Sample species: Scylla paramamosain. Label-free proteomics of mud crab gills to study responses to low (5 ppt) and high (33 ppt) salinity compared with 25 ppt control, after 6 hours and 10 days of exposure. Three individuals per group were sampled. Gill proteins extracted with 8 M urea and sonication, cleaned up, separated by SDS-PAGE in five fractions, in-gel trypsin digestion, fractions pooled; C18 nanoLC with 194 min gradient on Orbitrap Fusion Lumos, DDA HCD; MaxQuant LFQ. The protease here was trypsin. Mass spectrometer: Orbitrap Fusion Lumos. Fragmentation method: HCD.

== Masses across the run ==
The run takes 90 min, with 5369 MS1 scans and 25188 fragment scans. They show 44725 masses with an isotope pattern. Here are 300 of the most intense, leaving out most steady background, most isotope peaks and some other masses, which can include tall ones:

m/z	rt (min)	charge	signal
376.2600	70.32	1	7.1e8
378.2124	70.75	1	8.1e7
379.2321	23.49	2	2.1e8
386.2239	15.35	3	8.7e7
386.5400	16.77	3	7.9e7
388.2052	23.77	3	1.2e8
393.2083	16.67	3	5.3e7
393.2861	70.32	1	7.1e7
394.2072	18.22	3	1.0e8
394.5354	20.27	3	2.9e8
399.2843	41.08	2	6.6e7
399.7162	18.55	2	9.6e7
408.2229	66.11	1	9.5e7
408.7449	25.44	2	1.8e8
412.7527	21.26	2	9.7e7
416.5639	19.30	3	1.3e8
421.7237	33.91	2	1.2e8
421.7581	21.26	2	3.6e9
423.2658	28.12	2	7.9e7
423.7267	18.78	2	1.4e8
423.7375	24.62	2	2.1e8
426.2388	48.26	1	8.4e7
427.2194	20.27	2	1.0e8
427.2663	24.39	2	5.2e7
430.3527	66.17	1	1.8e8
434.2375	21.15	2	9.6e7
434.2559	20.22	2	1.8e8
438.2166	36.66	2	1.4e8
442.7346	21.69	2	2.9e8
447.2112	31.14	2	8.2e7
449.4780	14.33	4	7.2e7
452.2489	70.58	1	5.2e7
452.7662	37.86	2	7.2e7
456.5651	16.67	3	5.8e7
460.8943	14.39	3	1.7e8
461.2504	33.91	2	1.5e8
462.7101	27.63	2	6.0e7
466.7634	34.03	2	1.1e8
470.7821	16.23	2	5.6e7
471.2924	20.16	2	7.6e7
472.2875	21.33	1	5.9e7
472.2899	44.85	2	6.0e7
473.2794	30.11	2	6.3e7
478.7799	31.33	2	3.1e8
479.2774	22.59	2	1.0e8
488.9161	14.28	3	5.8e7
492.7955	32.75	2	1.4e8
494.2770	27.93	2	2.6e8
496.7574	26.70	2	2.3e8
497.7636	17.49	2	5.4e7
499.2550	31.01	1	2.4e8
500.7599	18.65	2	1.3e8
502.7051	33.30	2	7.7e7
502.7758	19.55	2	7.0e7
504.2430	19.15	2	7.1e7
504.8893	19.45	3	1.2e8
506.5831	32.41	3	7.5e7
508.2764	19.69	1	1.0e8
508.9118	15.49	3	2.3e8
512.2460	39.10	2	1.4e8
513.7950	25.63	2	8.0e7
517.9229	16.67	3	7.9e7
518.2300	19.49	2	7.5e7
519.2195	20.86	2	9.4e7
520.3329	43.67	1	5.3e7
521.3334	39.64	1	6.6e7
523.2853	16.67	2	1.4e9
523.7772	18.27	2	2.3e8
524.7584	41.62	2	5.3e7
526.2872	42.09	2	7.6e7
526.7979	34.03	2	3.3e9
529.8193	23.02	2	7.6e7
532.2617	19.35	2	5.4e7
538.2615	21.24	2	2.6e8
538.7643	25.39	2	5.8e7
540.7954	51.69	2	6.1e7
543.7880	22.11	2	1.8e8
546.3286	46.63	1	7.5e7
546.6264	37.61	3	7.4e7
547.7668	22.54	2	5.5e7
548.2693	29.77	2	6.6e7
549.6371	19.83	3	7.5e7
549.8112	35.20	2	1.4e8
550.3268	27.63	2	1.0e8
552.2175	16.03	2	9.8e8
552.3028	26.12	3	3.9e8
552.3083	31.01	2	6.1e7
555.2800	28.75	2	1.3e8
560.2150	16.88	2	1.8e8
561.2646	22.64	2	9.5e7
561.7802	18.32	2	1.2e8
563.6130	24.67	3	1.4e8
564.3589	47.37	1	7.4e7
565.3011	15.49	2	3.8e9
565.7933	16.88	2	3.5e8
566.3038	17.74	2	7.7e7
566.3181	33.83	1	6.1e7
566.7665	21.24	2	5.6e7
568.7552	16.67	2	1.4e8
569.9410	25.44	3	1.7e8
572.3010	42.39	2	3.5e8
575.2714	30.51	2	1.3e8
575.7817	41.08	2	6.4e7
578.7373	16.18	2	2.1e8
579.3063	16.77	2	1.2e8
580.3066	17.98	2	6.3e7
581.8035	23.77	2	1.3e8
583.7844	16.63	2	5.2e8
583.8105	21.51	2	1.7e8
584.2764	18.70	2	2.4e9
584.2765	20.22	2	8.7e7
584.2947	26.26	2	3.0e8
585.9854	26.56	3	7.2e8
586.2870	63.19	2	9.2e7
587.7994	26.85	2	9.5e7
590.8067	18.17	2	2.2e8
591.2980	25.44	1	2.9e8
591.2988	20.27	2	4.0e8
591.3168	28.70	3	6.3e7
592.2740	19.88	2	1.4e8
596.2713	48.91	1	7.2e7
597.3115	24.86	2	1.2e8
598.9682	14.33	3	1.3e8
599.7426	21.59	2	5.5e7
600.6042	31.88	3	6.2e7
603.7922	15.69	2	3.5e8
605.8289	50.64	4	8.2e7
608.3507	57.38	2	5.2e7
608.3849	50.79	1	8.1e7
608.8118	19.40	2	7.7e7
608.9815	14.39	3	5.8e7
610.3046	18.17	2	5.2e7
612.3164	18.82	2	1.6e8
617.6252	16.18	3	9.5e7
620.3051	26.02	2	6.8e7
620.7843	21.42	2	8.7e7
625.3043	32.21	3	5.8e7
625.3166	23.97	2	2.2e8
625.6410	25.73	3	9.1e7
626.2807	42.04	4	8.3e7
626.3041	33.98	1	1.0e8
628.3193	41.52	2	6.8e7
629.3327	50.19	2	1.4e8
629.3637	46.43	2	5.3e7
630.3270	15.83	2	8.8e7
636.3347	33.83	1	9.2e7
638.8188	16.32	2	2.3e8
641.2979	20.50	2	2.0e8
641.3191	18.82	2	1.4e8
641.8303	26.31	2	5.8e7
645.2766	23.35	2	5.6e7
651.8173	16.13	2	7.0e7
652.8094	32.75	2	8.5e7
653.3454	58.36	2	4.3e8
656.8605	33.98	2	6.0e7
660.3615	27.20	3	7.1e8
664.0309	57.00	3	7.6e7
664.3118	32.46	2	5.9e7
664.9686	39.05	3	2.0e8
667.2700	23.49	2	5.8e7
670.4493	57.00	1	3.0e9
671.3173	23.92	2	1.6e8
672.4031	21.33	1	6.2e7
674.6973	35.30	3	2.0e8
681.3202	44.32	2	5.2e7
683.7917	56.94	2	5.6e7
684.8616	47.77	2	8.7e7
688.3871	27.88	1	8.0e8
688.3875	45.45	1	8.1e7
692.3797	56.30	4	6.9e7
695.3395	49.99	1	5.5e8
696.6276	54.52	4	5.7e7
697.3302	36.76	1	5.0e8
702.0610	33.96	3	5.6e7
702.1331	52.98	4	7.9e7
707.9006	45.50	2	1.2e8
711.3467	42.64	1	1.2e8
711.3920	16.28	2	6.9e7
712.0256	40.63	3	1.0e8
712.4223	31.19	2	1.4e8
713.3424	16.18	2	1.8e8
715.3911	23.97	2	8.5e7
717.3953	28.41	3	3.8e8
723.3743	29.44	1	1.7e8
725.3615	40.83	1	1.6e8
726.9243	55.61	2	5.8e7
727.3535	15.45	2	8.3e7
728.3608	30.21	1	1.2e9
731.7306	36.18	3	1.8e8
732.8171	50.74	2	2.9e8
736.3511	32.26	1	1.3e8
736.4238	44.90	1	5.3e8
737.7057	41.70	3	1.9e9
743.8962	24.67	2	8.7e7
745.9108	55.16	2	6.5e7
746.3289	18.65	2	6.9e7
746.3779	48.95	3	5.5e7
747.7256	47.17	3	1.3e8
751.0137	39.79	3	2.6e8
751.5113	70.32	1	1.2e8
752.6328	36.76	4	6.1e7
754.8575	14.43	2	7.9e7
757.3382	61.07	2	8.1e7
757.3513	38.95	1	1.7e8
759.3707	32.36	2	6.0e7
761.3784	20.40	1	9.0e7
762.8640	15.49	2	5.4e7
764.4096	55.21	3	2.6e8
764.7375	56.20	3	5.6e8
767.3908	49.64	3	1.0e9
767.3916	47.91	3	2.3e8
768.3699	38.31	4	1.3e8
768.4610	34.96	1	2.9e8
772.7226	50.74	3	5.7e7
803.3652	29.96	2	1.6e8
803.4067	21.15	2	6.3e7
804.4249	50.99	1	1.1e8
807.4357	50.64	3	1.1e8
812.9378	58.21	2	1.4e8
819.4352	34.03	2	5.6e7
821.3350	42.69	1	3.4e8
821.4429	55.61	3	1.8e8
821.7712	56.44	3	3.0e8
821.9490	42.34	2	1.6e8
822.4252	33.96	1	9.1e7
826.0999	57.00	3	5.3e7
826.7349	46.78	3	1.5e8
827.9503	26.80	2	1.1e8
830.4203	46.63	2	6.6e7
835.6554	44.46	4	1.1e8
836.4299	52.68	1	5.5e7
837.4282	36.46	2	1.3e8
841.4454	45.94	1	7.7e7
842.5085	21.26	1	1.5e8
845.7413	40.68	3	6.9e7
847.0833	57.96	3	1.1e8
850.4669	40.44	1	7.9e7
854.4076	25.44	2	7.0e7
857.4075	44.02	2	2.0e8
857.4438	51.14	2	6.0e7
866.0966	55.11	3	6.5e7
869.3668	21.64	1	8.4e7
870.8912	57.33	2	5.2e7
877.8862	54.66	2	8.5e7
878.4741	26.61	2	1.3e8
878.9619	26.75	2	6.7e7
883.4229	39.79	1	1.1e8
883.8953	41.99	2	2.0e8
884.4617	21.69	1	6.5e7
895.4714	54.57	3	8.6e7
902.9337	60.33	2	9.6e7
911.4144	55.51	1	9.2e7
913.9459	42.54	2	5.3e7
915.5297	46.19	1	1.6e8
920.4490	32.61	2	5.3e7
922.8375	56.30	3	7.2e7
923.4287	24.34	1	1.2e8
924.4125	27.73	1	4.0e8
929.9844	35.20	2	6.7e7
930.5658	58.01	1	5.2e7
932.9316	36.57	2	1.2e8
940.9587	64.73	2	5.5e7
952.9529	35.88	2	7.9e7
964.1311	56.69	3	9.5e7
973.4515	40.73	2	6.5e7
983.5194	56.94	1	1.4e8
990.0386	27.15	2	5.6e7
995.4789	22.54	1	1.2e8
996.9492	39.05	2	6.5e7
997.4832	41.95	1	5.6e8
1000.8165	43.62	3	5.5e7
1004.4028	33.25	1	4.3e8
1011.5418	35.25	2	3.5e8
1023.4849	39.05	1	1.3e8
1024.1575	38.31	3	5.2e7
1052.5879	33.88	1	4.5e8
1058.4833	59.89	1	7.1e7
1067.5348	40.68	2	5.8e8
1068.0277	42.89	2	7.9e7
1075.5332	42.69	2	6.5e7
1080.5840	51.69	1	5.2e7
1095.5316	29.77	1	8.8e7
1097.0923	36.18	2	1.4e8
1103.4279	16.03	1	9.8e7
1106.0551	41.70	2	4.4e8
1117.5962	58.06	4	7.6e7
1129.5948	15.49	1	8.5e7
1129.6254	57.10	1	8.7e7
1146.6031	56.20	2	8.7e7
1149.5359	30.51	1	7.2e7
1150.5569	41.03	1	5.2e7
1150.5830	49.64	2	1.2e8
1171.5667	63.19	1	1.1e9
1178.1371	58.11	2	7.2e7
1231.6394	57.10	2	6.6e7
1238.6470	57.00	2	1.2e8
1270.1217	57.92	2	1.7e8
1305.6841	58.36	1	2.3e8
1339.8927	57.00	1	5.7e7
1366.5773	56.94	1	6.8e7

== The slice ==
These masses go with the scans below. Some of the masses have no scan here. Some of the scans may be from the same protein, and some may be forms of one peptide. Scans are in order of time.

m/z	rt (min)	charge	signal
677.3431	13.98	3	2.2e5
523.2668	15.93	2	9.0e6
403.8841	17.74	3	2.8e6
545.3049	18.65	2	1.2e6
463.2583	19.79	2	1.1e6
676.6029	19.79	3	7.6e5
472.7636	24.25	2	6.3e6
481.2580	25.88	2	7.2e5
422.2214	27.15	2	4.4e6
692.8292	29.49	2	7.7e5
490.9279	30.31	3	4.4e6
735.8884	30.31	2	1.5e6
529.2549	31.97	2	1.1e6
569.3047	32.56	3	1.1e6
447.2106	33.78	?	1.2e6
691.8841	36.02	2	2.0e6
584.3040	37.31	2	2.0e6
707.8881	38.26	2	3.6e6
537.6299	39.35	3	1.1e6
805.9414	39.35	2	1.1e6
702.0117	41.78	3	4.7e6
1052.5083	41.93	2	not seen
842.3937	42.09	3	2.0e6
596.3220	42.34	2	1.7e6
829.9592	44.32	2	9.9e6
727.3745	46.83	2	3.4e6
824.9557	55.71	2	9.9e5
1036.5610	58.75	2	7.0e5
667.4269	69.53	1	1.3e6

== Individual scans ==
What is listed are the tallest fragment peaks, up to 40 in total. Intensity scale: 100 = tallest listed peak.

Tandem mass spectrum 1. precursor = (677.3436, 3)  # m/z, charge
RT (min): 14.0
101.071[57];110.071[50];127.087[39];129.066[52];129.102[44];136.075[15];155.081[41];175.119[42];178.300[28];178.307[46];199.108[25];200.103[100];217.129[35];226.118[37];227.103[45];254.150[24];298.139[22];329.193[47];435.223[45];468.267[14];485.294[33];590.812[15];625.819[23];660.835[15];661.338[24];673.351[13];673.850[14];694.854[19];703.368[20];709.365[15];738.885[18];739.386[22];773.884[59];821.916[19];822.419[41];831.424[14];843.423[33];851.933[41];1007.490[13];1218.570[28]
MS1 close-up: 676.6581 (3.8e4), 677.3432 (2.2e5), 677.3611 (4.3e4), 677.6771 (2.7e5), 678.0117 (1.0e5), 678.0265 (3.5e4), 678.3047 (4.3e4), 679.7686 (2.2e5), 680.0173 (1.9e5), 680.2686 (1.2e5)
Assignment: GAAQPEAPQPETRPDRPGR [confident, 99%]
Ions assigned: a2 101.071, b2 129.066, y1 175.119, b3 200.103, int(PEA) 298.139, y3 329.193, y4-NH3 468.267, y4 485.294, y10++ 590.812, y12-NH3++ 694.854, y12++ 703.368, int(PQPETR) 709.365, y13++ 738.885, y13++ iso1 739.386, y15-NH3++ 843.423, y15++ 851.933

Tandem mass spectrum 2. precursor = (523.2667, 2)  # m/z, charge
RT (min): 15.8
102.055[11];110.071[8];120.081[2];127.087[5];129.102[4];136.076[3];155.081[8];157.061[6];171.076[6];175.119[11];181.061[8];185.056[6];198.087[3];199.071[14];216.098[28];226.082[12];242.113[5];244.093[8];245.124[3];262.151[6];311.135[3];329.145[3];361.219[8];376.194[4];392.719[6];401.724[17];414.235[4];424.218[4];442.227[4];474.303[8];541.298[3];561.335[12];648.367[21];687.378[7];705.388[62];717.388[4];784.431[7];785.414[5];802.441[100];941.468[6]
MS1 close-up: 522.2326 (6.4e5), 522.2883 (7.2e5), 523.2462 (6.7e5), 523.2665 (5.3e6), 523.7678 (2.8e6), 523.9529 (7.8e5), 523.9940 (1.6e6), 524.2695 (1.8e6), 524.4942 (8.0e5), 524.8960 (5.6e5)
Assignment: NEPGSSLVSR [confident, 99%]
Ions assigned: immonium E 102.055, int(PG-CO) 127.087, int(PG) 155.081, y1 175.119, a2 216.098, b2-H2O 226.082, int(PGS) 242.113, b2 244.093, y2-NH3 245.124, y2 262.151, int(PGSS) 329.145, y3 361.219, y8-H2O++ 392.719, y8++ 401.724, int(PGSSL) 442.227, y4 474.303, int(PGSSLV) 541.298, y5 561.335, y6 648.367, y7-H2O 687.378, y7 705.388, y8-H2O 784.431, y8-NH3 785.414, y8 802.441

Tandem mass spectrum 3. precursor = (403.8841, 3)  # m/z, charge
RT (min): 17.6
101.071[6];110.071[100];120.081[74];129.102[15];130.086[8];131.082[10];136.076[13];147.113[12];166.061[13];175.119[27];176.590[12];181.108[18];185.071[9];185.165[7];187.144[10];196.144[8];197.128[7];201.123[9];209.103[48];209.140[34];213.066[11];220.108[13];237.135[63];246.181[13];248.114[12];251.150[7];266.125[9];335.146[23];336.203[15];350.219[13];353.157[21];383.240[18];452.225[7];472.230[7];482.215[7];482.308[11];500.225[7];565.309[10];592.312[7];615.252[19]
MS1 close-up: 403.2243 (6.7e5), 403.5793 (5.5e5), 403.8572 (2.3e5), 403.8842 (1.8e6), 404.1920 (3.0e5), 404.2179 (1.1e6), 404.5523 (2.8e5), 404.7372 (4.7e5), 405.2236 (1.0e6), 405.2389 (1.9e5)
Assignment: HAGSFDIVHVK [confident, 99%]
Ions assigned: immonium H 110.071, immonium F 120.081, y1-H2O 129.102, y1-NH3 130.086, y1 147.113, a2 181.108, b2 209.103, int(VH-CO) 209.140, int(VH) 237.135, y2 246.181, b3-H2O 248.114, b3 266.125, b4-H2O 335.146, int(VHV) 336.203, int(IVH) 350.219, b4 353.157, y3 383.240, a5 472.230, b5-H2O 482.215, y4 482.308, b5 500.225, b6 615.252

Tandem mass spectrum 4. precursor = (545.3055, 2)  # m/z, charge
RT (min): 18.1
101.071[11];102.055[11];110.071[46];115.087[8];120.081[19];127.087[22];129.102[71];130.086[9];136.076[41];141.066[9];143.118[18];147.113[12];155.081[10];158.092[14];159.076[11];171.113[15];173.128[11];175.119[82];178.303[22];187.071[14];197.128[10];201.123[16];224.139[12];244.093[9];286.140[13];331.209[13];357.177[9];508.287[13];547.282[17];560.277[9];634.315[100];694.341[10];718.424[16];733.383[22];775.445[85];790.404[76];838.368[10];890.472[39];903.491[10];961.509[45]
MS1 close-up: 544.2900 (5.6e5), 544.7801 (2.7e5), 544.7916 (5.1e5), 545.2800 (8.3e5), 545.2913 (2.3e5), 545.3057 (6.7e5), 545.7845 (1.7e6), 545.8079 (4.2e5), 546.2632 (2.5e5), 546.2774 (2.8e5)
Assignment: KADGPIGLYR [confident, 99%]
Ions assigned: immonium Y 136.076, y1-NH3 158.092, y1 175.119, int(ADG) 244.093, y4 508.287, y6 718.424, y7 775.445, y8 890.472, y9 961.509

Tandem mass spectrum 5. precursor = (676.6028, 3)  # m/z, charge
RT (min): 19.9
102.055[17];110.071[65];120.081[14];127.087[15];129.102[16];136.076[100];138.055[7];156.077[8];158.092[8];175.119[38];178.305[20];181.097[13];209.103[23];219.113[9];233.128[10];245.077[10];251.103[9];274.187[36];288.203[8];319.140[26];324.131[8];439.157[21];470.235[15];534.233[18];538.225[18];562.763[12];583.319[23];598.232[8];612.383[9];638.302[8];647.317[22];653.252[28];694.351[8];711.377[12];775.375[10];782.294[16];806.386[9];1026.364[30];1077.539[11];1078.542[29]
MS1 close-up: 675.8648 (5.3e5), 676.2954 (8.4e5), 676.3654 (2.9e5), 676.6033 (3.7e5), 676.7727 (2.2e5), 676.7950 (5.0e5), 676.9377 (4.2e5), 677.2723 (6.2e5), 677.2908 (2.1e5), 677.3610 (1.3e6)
Assignment: HADDVDEEDYQLEM[+15.9949]M[+15.9949]R [confident, 99%]
Ions assigned: immonium E 102.055, immonium H 110.071, immonium Y 136.076, y1-NH3 158.092, y1 175.119, b2 209.103, int(DE) 245.077, b3 324.131, b4 439.157, y4-CH4SO 534.233, b5 538.225, y4 598.232, y5-CH4SO 647.317, b6 653.252, y6-CH4SO 775.375, b7 782.294, b9 1026.364

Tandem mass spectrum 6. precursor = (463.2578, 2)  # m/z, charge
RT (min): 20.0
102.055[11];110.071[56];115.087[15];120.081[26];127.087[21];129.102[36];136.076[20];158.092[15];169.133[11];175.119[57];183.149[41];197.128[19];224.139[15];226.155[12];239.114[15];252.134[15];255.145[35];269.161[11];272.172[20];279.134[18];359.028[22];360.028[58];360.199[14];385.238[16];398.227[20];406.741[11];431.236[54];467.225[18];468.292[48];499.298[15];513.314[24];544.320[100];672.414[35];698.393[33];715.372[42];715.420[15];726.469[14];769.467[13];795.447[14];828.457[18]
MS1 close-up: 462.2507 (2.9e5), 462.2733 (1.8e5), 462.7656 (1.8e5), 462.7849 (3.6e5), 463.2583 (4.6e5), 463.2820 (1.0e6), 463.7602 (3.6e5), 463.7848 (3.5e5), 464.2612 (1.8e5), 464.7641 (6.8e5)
Assignment: PISDQLPR [probable, 90%]
Ions assigned: y1-NH3 158.092, y1 175.119, a2 183.149, y2-NH3 255.145, y2 272.172, y4 513.314, y6 715.372, y7 828.457

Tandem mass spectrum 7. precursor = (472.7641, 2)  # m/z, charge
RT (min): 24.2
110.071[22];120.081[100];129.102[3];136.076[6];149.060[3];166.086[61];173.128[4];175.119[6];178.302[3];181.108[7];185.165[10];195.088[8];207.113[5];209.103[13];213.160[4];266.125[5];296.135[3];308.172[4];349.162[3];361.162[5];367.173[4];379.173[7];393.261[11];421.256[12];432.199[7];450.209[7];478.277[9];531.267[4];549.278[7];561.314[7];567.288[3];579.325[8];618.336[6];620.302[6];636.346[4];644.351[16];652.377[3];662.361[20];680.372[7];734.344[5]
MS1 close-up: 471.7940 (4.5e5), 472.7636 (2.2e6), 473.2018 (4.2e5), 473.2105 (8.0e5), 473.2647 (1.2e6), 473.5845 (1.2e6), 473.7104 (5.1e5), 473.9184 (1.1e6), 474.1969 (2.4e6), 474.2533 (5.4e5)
Assignment: LVAHGTTVF [confident, 99%]
Ions assigned: immonium H 110.071, immonium F 120.081, y1 166.086, int(AH-CO) 181.108, a2 185.165, int(HG) 195.088, int(AH) 209.103, b2 213.160, int(AHG) 266.125, int(HGT) 296.135, int(VAH) 308.172, int(AHGT) 367.173, a4 393.261, b4 421.256, b5 478.277, b6-H2O 561.314, b6 579.325, a7 652.377, b7-H2O 662.361, b7 680.372

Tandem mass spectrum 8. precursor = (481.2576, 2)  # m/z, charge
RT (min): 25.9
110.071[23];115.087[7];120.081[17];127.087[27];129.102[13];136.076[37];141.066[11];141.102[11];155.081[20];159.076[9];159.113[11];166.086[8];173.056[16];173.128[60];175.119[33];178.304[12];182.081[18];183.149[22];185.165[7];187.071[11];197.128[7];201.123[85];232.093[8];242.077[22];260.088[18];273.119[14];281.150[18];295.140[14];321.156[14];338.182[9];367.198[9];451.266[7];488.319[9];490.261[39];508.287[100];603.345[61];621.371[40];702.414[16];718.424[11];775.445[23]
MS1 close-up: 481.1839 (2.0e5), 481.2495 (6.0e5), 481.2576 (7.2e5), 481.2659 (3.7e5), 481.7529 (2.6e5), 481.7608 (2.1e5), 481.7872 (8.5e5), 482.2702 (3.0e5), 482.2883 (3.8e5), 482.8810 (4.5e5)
Against scan 4, the neutral mass is about 128.10 Da lighter. Recurring here: that scan's y1, y4, y6 and y7.
Assignment: ADGPIGLYR [confident, 99%]
Ions assigned: immonium Y 136.076, a2 159.076, y1 175.119, b2 187.071, y2-NH3 321.156, y2 338.182, y3 451.266, y4 508.287, y5 621.371, y6 718.424, y7 775.445

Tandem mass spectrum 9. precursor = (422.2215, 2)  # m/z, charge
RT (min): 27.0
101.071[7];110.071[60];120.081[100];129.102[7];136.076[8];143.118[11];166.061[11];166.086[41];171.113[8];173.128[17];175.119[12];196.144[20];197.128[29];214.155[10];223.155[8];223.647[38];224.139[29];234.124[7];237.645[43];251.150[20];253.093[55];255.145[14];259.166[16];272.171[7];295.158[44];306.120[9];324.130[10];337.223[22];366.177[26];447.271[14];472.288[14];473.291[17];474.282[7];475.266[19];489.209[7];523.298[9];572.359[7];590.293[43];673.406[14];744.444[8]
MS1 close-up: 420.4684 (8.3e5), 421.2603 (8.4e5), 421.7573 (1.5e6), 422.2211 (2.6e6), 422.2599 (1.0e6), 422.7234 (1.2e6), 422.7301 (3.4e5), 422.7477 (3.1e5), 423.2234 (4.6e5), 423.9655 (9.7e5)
Assignment: no confident match

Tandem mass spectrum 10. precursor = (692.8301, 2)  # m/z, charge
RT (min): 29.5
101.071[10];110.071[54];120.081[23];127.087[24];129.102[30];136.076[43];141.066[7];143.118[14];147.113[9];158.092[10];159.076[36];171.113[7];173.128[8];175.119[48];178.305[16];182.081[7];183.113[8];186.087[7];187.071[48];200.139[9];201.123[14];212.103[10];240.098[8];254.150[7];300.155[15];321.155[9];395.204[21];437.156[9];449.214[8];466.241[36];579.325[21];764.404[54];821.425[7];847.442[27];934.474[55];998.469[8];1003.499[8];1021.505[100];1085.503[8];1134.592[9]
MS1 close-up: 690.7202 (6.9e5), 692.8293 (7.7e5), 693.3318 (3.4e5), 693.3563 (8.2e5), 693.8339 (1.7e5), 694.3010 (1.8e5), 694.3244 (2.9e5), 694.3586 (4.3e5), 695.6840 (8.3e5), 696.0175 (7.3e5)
Assignment: DALSSM[+15.9949]ANIAGYR [confident, 99%]
Ions assigned: immonium Y 136.076, y1-NH3 158.092, a2 159.076, int(LS-CO) 173.128, y1 175.119, int(LS-H2O) 183.113, int(AN) 186.087, b2 187.071, int(LS) 201.123, b3 300.155, y2-NH3 321.155, y3 395.204, y4-NH3 449.214, y4 466.241, y5 579.325, y7 764.404, y8-CH4SO 847.442, y9-CH4SO 934.474, y9 998.469, y10-CH4SO 1021.505, y10 1085.503, y11-CH4SO 1134.592

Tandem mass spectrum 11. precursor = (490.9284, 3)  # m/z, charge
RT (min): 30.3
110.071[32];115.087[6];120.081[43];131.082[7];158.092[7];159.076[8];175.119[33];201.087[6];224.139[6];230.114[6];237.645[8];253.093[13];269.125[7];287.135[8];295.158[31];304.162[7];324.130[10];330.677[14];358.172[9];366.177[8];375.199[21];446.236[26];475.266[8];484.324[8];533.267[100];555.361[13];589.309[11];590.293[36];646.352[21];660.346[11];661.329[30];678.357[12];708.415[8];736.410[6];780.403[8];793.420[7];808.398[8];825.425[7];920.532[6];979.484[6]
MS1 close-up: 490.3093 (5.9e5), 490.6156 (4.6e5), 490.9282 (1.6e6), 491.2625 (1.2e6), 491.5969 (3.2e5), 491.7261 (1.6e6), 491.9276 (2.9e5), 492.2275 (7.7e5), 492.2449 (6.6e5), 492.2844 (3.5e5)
Assignment: QLIHDAFISAAER [confident, 99%]
Ions assigned: immonium H 110.071, immonium F 120.081, int(SA-CO) 131.082, y1-NH3 158.092, int(SA) 159.076, y1 175.119, int(AE) 201.087, b2-H2O 224.139, int(SAA) 230.114, b4-H2O++ 237.645, int(HD) 253.093, y2-NH3 287.135, b5-H2O++ 295.158, y2 304.162, int(HDA) 324.130, b6-H2O++ 330.677, y3-NH3 358.172, int(IHD) 366.177, y3 375.199, y4 446.236, b4-NH3 475.266, y5 533.267, b5-H2O 589.309, b5-NH3 590.293, y6 646.352, b6-H2O 660.346, b6-NH3 661.329, b6 678.357, y7 793.420, b7-NH3 808.398, b7 825.425, y9 979.484

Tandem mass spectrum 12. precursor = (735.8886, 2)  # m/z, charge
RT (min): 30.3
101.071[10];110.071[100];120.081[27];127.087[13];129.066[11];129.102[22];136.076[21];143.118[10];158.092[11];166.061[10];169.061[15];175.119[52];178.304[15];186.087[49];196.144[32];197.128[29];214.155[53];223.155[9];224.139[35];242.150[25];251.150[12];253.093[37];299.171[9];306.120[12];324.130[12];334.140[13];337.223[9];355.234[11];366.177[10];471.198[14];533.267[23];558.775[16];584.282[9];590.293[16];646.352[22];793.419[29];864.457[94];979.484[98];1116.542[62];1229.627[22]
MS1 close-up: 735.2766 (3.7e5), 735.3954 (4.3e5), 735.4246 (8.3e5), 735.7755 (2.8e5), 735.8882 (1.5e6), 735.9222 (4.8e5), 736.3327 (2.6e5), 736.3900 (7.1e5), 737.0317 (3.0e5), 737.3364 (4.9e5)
The same neutral mass as scan 11, in a different charge state and at about the same time. Shared peaks include that scan's y1, y5, y6, y7 and y9.
Assignment: QLIHDAFISAAER [confident, 99%]
Ions assigned: a1 101.071, immonium H 110.071, immonium F 120.081, y1-NH3 158.092, y1 175.119, a2 214.155, int(IH-CO) 223.155, b2-H2O 224.139, b2 242.150, int(IH) 251.150, int(HD) 253.093, int(HDA) 324.130, int(DAF) 334.140, b3-H2O 337.223, b3 355.234, int(IHD) 366.177, int(HDAF) 471.198, y5 533.267, y10++ 558.775, b5-NH3 590.293, y6 646.352, y7 793.419, y8 864.457, y9 979.484, y10 1116.542, y11 1229.627

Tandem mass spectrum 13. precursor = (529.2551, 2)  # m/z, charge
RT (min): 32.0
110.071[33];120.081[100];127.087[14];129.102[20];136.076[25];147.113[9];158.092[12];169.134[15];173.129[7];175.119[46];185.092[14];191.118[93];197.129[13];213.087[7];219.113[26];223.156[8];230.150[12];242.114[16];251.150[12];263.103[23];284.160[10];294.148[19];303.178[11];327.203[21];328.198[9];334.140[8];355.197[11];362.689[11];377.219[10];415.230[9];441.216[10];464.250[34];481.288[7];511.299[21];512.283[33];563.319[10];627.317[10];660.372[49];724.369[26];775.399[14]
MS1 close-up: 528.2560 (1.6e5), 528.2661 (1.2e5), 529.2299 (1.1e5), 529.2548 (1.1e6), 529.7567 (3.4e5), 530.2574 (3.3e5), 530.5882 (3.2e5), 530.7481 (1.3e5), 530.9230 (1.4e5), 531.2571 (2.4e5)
Assignment: AFDPVSFM[+15.9949]K [confident, 99%]
Ions assigned: immonium F 120.081, y1-H2O 129.102, y1 147.113, a2 191.118, b2 219.113, y2-CH4SO 230.150, int(PVS) 284.160, y2 294.148, b3 334.140, y6++ 362.689, y3-CH4SO 377.219, y3 441.216, y4-CH4SO 464.250, y5-CH4SO 563.319, y5 627.317, y6-CH4SO 660.372, y6 724.369, y7-CH4SO 775.399

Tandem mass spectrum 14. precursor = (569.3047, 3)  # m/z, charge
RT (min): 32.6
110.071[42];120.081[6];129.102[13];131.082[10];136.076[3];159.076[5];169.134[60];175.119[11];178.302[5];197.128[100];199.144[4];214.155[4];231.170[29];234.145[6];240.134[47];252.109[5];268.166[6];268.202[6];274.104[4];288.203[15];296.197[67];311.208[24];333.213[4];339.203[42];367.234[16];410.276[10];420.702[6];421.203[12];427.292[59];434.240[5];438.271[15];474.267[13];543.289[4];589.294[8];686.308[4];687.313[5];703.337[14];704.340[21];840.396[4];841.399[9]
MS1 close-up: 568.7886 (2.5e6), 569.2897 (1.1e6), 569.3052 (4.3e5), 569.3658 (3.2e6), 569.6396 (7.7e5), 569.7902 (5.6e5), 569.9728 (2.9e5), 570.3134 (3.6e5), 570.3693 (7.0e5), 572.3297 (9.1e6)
Assignment: none found

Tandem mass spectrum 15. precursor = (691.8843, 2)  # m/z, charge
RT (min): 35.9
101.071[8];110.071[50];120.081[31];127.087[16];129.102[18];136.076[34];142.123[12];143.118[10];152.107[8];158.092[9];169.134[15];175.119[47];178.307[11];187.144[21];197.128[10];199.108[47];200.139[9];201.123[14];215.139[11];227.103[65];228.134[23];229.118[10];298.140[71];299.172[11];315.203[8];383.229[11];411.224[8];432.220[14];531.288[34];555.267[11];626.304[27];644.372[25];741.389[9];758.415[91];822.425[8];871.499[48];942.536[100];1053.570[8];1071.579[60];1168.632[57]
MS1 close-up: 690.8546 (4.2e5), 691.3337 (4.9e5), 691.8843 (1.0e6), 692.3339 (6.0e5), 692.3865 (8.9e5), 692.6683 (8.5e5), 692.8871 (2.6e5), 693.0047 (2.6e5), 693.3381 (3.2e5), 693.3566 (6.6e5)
Assignment: LTPEAINIVQER [confident, 99%]
Ions assigned: immonium Q 101.071, y1-NH3 158.092, y1 175.119, a2 187.144, b2-H2O 197.128, int(TP) 199.108, int(IN-CO) 200.139, b2 215.139, int(PE) 227.103, int(IN) 228.134, int(PEA) 298.140, int(AIN) 299.172, int(PEAI) 411.224, y3 432.220, y4 531.288, y5 644.372, y6-NH3 741.389, y6 758.415, y7 871.499, y8 942.536, y9-H2O 1053.570, y9 1071.579, y10 1168.632

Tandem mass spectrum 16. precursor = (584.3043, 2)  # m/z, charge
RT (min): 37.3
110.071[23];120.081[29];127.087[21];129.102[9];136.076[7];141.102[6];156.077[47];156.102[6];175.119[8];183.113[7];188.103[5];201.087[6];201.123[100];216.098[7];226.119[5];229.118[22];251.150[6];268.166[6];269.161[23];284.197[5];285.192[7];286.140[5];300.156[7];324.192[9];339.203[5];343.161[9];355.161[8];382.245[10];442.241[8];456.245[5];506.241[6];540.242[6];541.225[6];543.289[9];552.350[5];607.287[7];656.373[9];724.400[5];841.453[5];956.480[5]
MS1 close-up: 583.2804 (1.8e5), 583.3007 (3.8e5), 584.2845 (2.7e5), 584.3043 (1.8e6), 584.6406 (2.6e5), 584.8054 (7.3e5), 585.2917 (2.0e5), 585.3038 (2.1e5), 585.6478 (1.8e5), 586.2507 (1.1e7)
Assignment: DINTGDGIIIH [confident, 99%]
Ions assigned: immonium H 110.071, y1 156.077, int(NT-CO) 188.103, a2 201.123, int(NT) 216.098, b2 229.118, y2-H2O 251.150, y2 269.161, int(GII) 284.197, int(DGI) 286.140, b3 343.161, y3 382.245, y5 552.350, y7 724.400

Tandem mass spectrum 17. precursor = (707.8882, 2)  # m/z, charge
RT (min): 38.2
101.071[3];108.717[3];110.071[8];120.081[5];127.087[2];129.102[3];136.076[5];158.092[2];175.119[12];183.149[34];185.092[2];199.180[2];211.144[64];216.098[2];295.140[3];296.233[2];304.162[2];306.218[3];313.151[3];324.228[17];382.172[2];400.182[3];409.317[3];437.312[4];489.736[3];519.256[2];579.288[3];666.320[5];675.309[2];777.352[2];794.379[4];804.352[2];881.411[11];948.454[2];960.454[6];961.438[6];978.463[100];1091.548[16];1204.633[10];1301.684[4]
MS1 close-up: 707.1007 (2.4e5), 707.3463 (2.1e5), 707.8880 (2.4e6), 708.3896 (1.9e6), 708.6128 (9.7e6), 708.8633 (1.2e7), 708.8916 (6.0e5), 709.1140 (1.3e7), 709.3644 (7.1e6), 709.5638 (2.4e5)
Assignment: IPIIPSQSFQER [confident, 99%]
Ions assigned: immonium Q 101.071, immonium F 120.081, y1-NH3 158.092, y1 175.119, a2 183.149, int(PS) 185.092, b2 211.144, int(SQ) 216.098, int(PSQ-H2O) 295.140, a3 296.233, y2 304.162, b3-H2O 306.218, int(PSQ) 313.151, b3 324.228, int(PSQS) 400.182, a4 409.317, b4 437.312, y8++ 489.736, y4 579.288, y5 666.320, int(PSQSFQ) 675.309, y6-NH3 777.352, y6 794.379, y7 881.411, y8-H2O 960.454, y8-NH3 961.438, y8 978.463, y9 1091.548, y10 1204.633, y11 1301.684

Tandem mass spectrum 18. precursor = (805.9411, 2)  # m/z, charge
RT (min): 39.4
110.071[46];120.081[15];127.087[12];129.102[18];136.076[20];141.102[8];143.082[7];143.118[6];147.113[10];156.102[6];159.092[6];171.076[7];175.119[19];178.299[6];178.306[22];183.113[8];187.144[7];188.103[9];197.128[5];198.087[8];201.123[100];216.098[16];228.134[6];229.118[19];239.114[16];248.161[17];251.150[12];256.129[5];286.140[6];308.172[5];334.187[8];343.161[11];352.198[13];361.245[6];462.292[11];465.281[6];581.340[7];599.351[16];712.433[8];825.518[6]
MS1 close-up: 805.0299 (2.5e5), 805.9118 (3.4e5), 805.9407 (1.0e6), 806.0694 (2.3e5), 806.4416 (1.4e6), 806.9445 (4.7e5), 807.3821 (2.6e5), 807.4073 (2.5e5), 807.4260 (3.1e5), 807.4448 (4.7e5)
Compared with scan 16, the neutral mass is about 443.27 Da heavier. The peaks in common include that scan's b2 and b3. Moved by the same mass: that scan's y1 to 599.351 (y5 here), y2 to 712.433 (y6 here), y3 to 825.518 (y7 here).
Assignment: DINTGDGIIIHTITK [confident, 99%]
Ions assigned: immonium H 110.071, y1-H2O 129.102, y1 147.113, int(NT-CO) 188.103, int(NT-H2O) 198.087, a2 201.123, int(NT) 216.098, int(IN) 228.134, b2 229.118, int(HT) 239.114, y2 248.161, int(IH) 251.150, int(DGI) 286.140, int(IHT-H2O) 334.187, b3 343.161, int(IHT) 352.198, y3 361.245, y4 462.292, int(IIHT) 465.281, y5-H2O 581.340, y5 599.351, y6 712.433, y7 825.518

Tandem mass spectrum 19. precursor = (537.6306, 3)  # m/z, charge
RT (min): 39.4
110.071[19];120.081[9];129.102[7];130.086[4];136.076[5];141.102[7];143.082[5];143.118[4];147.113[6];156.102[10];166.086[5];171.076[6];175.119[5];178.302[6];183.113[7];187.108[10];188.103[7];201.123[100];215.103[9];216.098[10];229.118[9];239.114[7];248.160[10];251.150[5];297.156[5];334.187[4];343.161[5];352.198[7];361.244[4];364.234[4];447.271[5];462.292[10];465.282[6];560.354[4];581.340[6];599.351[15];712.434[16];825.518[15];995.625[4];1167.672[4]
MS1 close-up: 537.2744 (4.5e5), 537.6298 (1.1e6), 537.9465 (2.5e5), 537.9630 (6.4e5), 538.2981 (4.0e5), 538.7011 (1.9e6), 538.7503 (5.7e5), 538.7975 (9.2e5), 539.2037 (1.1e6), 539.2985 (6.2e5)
The same neutral mass as scan 18, in a different charge state and at about the same time. Shared peaks include that scan's b3, y1, y2, y3, y4, y5, y6 and y7.
Assignment: DINTGDGIIIHTITK [confident, 99%]
Ions assigned: immonium H 110.071, y1-H2O 129.102, y1-NH3 130.086, y1 147.113, int(NT-CO) 188.103, a2 201.123, int(NT) 216.098, b2 229.118, int(HT) 239.114, y2 248.160, int(IH) 251.150, int(IHT-H2O) 334.187, b3 343.161, int(IHT) 352.198, y3 361.244, int(IIH) 364.234, y4 462.292, int(IIHT) 465.282, y5-H2O 581.340, y5 599.351, y6 712.434, y7 825.518, y9 995.625, y11 1167.672

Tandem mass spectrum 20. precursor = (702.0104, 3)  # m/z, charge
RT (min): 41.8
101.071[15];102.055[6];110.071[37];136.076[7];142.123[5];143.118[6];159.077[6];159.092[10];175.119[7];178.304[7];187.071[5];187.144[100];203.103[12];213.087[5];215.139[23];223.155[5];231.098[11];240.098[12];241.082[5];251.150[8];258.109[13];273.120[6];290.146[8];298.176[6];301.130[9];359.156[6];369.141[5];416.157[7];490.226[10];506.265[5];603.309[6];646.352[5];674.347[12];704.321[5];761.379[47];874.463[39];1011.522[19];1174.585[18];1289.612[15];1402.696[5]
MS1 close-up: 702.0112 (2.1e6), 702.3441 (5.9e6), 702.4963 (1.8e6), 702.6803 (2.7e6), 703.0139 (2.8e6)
Assignment: TLTEQEIDYHLSAIAERD [confident, 99%]
Ions assigned: immonium Q 101.071, immonium E 102.055, immonium H 110.071, immonium Y 136.076, int(SA) 159.077, a2 187.144, int(TE-CO) 203.103, int(TE-H2O) 213.087, b2 215.139, int(HL-CO) 223.155, int(TE) 231.098, int(EQ-H2O) 240.098, int(HL) 251.150, int(EQ) 258.109, y2-NH3 273.120, y2 290.146, b3-H2O 298.176, int(YH) 301.130, int(TEQ) 359.156, int(DYH) 416.157, y4 490.226, y9++ 506.265, y5 603.309, y6 674.347, y7 761.379, y8 874.463, y9 1011.522, y10 1174.585, y11 1289.612, y12 1402.696

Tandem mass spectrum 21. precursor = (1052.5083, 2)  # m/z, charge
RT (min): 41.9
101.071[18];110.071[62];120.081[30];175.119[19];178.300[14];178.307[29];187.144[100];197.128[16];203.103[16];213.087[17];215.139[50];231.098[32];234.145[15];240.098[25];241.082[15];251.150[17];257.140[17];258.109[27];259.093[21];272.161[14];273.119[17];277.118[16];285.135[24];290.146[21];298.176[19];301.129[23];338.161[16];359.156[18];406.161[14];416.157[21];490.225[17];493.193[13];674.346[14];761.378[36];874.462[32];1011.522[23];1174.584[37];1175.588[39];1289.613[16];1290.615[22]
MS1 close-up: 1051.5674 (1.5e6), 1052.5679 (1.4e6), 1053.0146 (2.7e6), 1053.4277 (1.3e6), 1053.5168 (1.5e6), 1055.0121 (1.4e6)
Same neutral mass as scan 20, in a different charge state and at about the same time. The peaks in common include scan 20's y2, y4, y6, y7, y8, y9, y10 and y11.
Assignment: TLTEQEIDYHLSAIAERD [confident, 99%]
Ions assigned: immonium Q 101.071, immonium H 110.071, a2 187.144, b2-H2O 197.128, int(TE-CO) 203.103, int(TE-H2O) 213.087, b2 215.139, int(TE) 231.098, int(EQ-H2O) 240.098, int(HL) 251.150, int(EQ) 258.109, int(LSA) 272.161, y2-NH3 273.119, y2 290.146, b3-H2O 298.176, int(YH) 301.129, int(TEQ) 359.156, int(DYH) 416.157, y4 490.225, y6 674.346, y7 761.378, y8 874.462, y9 1011.522, y10 1174.584, y10 iso1 1175.588, y11 1289.613, y11 iso1 1290.615

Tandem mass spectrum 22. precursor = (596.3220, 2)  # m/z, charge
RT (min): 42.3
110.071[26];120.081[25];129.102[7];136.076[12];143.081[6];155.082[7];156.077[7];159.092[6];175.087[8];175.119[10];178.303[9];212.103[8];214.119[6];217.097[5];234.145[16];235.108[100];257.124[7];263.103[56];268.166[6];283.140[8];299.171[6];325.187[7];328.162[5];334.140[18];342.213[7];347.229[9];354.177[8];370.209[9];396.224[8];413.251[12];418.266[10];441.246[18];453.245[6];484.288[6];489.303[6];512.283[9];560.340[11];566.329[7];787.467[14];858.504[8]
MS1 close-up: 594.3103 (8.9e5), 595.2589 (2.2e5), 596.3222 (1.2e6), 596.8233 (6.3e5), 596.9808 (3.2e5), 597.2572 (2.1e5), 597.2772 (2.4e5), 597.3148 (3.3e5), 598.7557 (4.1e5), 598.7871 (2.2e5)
Assignment: DFAAGGIAAAISK [confident, 99%]
Ions assigned: immonium F 120.081, y1-H2O 129.102, int(AA) 143.081, int(AAA) 214.119, y2 234.145, a2 235.108, int(AAGG) 257.124, b2 263.103, int(AGGI) 299.171, b3 334.140, y3 347.229, y4 418.266, y5 489.303, y6 560.340, y9 787.467, y10 858.504

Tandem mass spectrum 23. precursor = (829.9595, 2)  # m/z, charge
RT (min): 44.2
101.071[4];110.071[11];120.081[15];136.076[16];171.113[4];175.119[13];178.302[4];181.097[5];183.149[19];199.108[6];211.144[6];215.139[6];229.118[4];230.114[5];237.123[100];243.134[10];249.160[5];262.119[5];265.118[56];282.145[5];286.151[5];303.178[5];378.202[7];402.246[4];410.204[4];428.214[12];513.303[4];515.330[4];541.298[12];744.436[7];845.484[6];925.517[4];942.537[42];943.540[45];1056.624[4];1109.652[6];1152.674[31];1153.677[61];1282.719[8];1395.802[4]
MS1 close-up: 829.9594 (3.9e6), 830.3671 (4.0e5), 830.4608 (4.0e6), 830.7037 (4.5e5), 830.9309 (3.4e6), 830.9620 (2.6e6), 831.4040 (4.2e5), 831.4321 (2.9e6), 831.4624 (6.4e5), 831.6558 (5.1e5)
Assignment: TYLEPIPTTQLVQR [confident, 99%]
Ions assigned: immonium Q 101.071, immonium Y 136.076, int(PT-CO) 171.113, y1 175.119, int(PT-H2O) 181.097, int(PI-CO) 183.149, int(PT) 199.108, int(PI) 211.144, int(LE-CO) 215.139, int(TQ) 230.114, a2 237.123, int(LE) 243.134, b2 265.118, y2-NH3 286.151, y2 303.178, b3 378.202, y3 402.246, int(PTTQ) 428.214, y4 515.330, int(PTTQL) 541.298, y6 744.436, y7 845.484, y8-NH3 925.517, y8 942.537, y8 iso1 943.540, y10 1152.674

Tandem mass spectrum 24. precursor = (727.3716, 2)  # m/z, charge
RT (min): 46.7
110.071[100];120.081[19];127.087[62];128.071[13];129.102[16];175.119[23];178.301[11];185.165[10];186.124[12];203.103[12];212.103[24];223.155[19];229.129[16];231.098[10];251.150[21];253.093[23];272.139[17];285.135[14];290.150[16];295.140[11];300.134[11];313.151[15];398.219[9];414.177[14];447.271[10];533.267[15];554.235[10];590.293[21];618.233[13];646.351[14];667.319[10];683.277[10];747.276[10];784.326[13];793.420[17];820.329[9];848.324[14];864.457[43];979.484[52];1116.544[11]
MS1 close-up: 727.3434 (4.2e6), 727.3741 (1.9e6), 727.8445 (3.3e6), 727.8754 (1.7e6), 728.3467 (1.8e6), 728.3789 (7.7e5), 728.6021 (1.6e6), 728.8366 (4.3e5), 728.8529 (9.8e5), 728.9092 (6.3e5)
Compared with scan 12, the neutral mass is about 17.03 Da lighter. Shared peaks include scan 12's y1, y5, y6, y7, y8, y9 and y10.
Assignment: [-17.0265]-QLIHDAFISAAER [confident, 99%]
Ions assigned: immonium H 110.071, immonium F 120.081, y1 175.119, int(IH-CO) 223.155, int(IH) 251.150, int(HD) 253.093, y5 533.267, b5 590.293, y6 646.351, y7 793.420, y8 864.457, y9 979.484, y10 1116.544

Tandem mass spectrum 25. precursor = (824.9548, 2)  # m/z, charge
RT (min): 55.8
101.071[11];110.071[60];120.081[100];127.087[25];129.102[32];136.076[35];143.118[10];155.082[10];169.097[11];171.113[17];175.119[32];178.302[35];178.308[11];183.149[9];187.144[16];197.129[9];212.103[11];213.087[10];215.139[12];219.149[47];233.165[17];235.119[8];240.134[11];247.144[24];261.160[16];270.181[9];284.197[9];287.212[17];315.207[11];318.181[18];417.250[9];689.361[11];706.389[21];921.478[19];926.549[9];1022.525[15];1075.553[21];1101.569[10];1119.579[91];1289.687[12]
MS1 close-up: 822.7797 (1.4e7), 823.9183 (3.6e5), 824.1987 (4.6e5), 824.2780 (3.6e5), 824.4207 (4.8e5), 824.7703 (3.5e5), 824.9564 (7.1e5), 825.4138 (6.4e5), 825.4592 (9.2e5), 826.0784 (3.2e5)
Assignment: FVLGLPTGGTPLGTYR [confident, 99%]
Ions assigned: immonium F 120.081, immonium Y 136.076, int(LG-CO) 143.118, int(LG) 171.113, y1 175.119, a2 219.149, b2 247.144, int(VLG) 270.181, int(LGL) 284.197, b4 417.250, y6-NH3 689.361, y6 706.389, y9 921.478, y10 1022.525, y11-H2O 1101.569, y11 1119.579, y13 1289.687

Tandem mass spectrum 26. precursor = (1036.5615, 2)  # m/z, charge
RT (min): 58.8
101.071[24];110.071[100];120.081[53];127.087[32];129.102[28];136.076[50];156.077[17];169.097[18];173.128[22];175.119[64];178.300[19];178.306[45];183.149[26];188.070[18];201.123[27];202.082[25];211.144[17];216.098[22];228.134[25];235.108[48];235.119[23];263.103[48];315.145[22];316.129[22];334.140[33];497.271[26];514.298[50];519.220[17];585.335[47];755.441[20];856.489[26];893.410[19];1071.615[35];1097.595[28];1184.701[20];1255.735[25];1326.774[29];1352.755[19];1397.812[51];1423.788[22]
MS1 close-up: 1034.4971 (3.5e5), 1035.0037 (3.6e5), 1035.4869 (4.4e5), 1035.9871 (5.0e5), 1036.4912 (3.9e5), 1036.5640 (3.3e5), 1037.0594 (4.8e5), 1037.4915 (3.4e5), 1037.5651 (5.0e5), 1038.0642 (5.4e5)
Assignment: none found

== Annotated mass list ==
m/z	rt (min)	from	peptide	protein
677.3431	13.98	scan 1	GAAQPEAPQPETRPDRPGR	Calponin-homology (CH) domain-containing protein (A0AAW0SWZ8)
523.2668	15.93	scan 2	NEPGSSLVSR	Glucosamine-6-phosphate isomerase (A0AAW0TZY7)
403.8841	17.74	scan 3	HAGSFDIVHVK	40S ribosomal protein S4 (A0AAW0ULN2)
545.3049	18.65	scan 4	KADGPIGLYR	ANT2
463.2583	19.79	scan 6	PISDQLPR	-
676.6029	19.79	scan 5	HADDVDEEDYQLEM[+15.9949]M[+15.9949]R	Eukaryotic translation initiation factor 3 subunit H (A0AAW0US50)
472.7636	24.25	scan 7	LVAHGTTVF	Globin domain-containing protein (A0AAW0U537)
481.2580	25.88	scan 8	ADGPIGLYR	ANT2
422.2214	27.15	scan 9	unknown	-
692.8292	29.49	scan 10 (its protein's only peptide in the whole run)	DALSSM[+15.9949]ANIAGYR	NAD(P) transhydrogenase, mitochondrial (A0AAW0TS36) (rests on one peptide)
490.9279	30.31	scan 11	QLIHDAFISAAER	Proteasome subunit beta (A0AAW0TZX2)
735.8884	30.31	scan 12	QLIHDAFISAAER	Proteasome subunit beta (A0AAW0TZX2)
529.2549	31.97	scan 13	AFDPVSFM[+15.9949]K	ANT2
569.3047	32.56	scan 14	unknown	-
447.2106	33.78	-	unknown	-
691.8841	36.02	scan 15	LTPEAINIVQER	Eukaryotic translation initiation factor 3 subunit H (A0AAW0US50)
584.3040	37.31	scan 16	DINTGDGIIIH	Proteasome subunit beta (A0AAW0TZX2)
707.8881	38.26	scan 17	IPIIPSQSFQER	GDH
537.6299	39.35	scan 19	DINTGDGIIIHTITK	Proteasome subunit beta (A0AAW0TZX2)
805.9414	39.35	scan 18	DINTGDGIIIHTITK	Proteasome subunit beta (A0AAW0TZX2)
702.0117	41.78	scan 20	TLTEQEIDYHLSAIAERD	Proteasome subunit alpha type (A0AAW0V037)
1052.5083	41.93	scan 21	TLTEQEIDYHLSAIAERD	Proteasome subunit alpha type (A0AAW0V037)
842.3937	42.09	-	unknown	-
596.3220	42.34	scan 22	DFAAGGIAAAISK	ANT2
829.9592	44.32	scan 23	TYLEPIPTTQLVQR	Proteasome subunit alpha type (A0AAW0TBV0)
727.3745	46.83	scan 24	[-17.0265]-QLIHDAFISAAER	Proteasome subunit beta (A0AAW0TZX2)
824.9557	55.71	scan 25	FVLGLPTGGTPLGTYR	Glucosamine-6-phosphate isomerase (A0AAW0TZY7)
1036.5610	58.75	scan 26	unknown	-
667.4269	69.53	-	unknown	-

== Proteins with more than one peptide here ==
- Scans 2 and 25: 2 peptides of Glucosamine-6-phosphate isomerase (O3P69_013389, A0AAW0TZY7). These scans cover residues 99-114 and 211-220 of its 343 residues.
- Scans 4, 8, 13 and 22: 4 peptides of ADP/ATP translocase (ANT2, V9SD76). These scans cover residues 4-25 and 168-177 of its 309 residues.
- Scans 5 and 15: 2 peptides of Eukaryotic translation initiation factor 3 subunit H (O3P69_000752, A0AAW0US50). These scans cover residues 77-92 and 156-167 of its 339 residues.
- Scans 11, 12, 16, 18, 19 and 24: 3 peptides of Proteasome subunit beta (O3P69_014914, A0AAW0TZX2). These scans cover residues 176-203 of its 216 residues.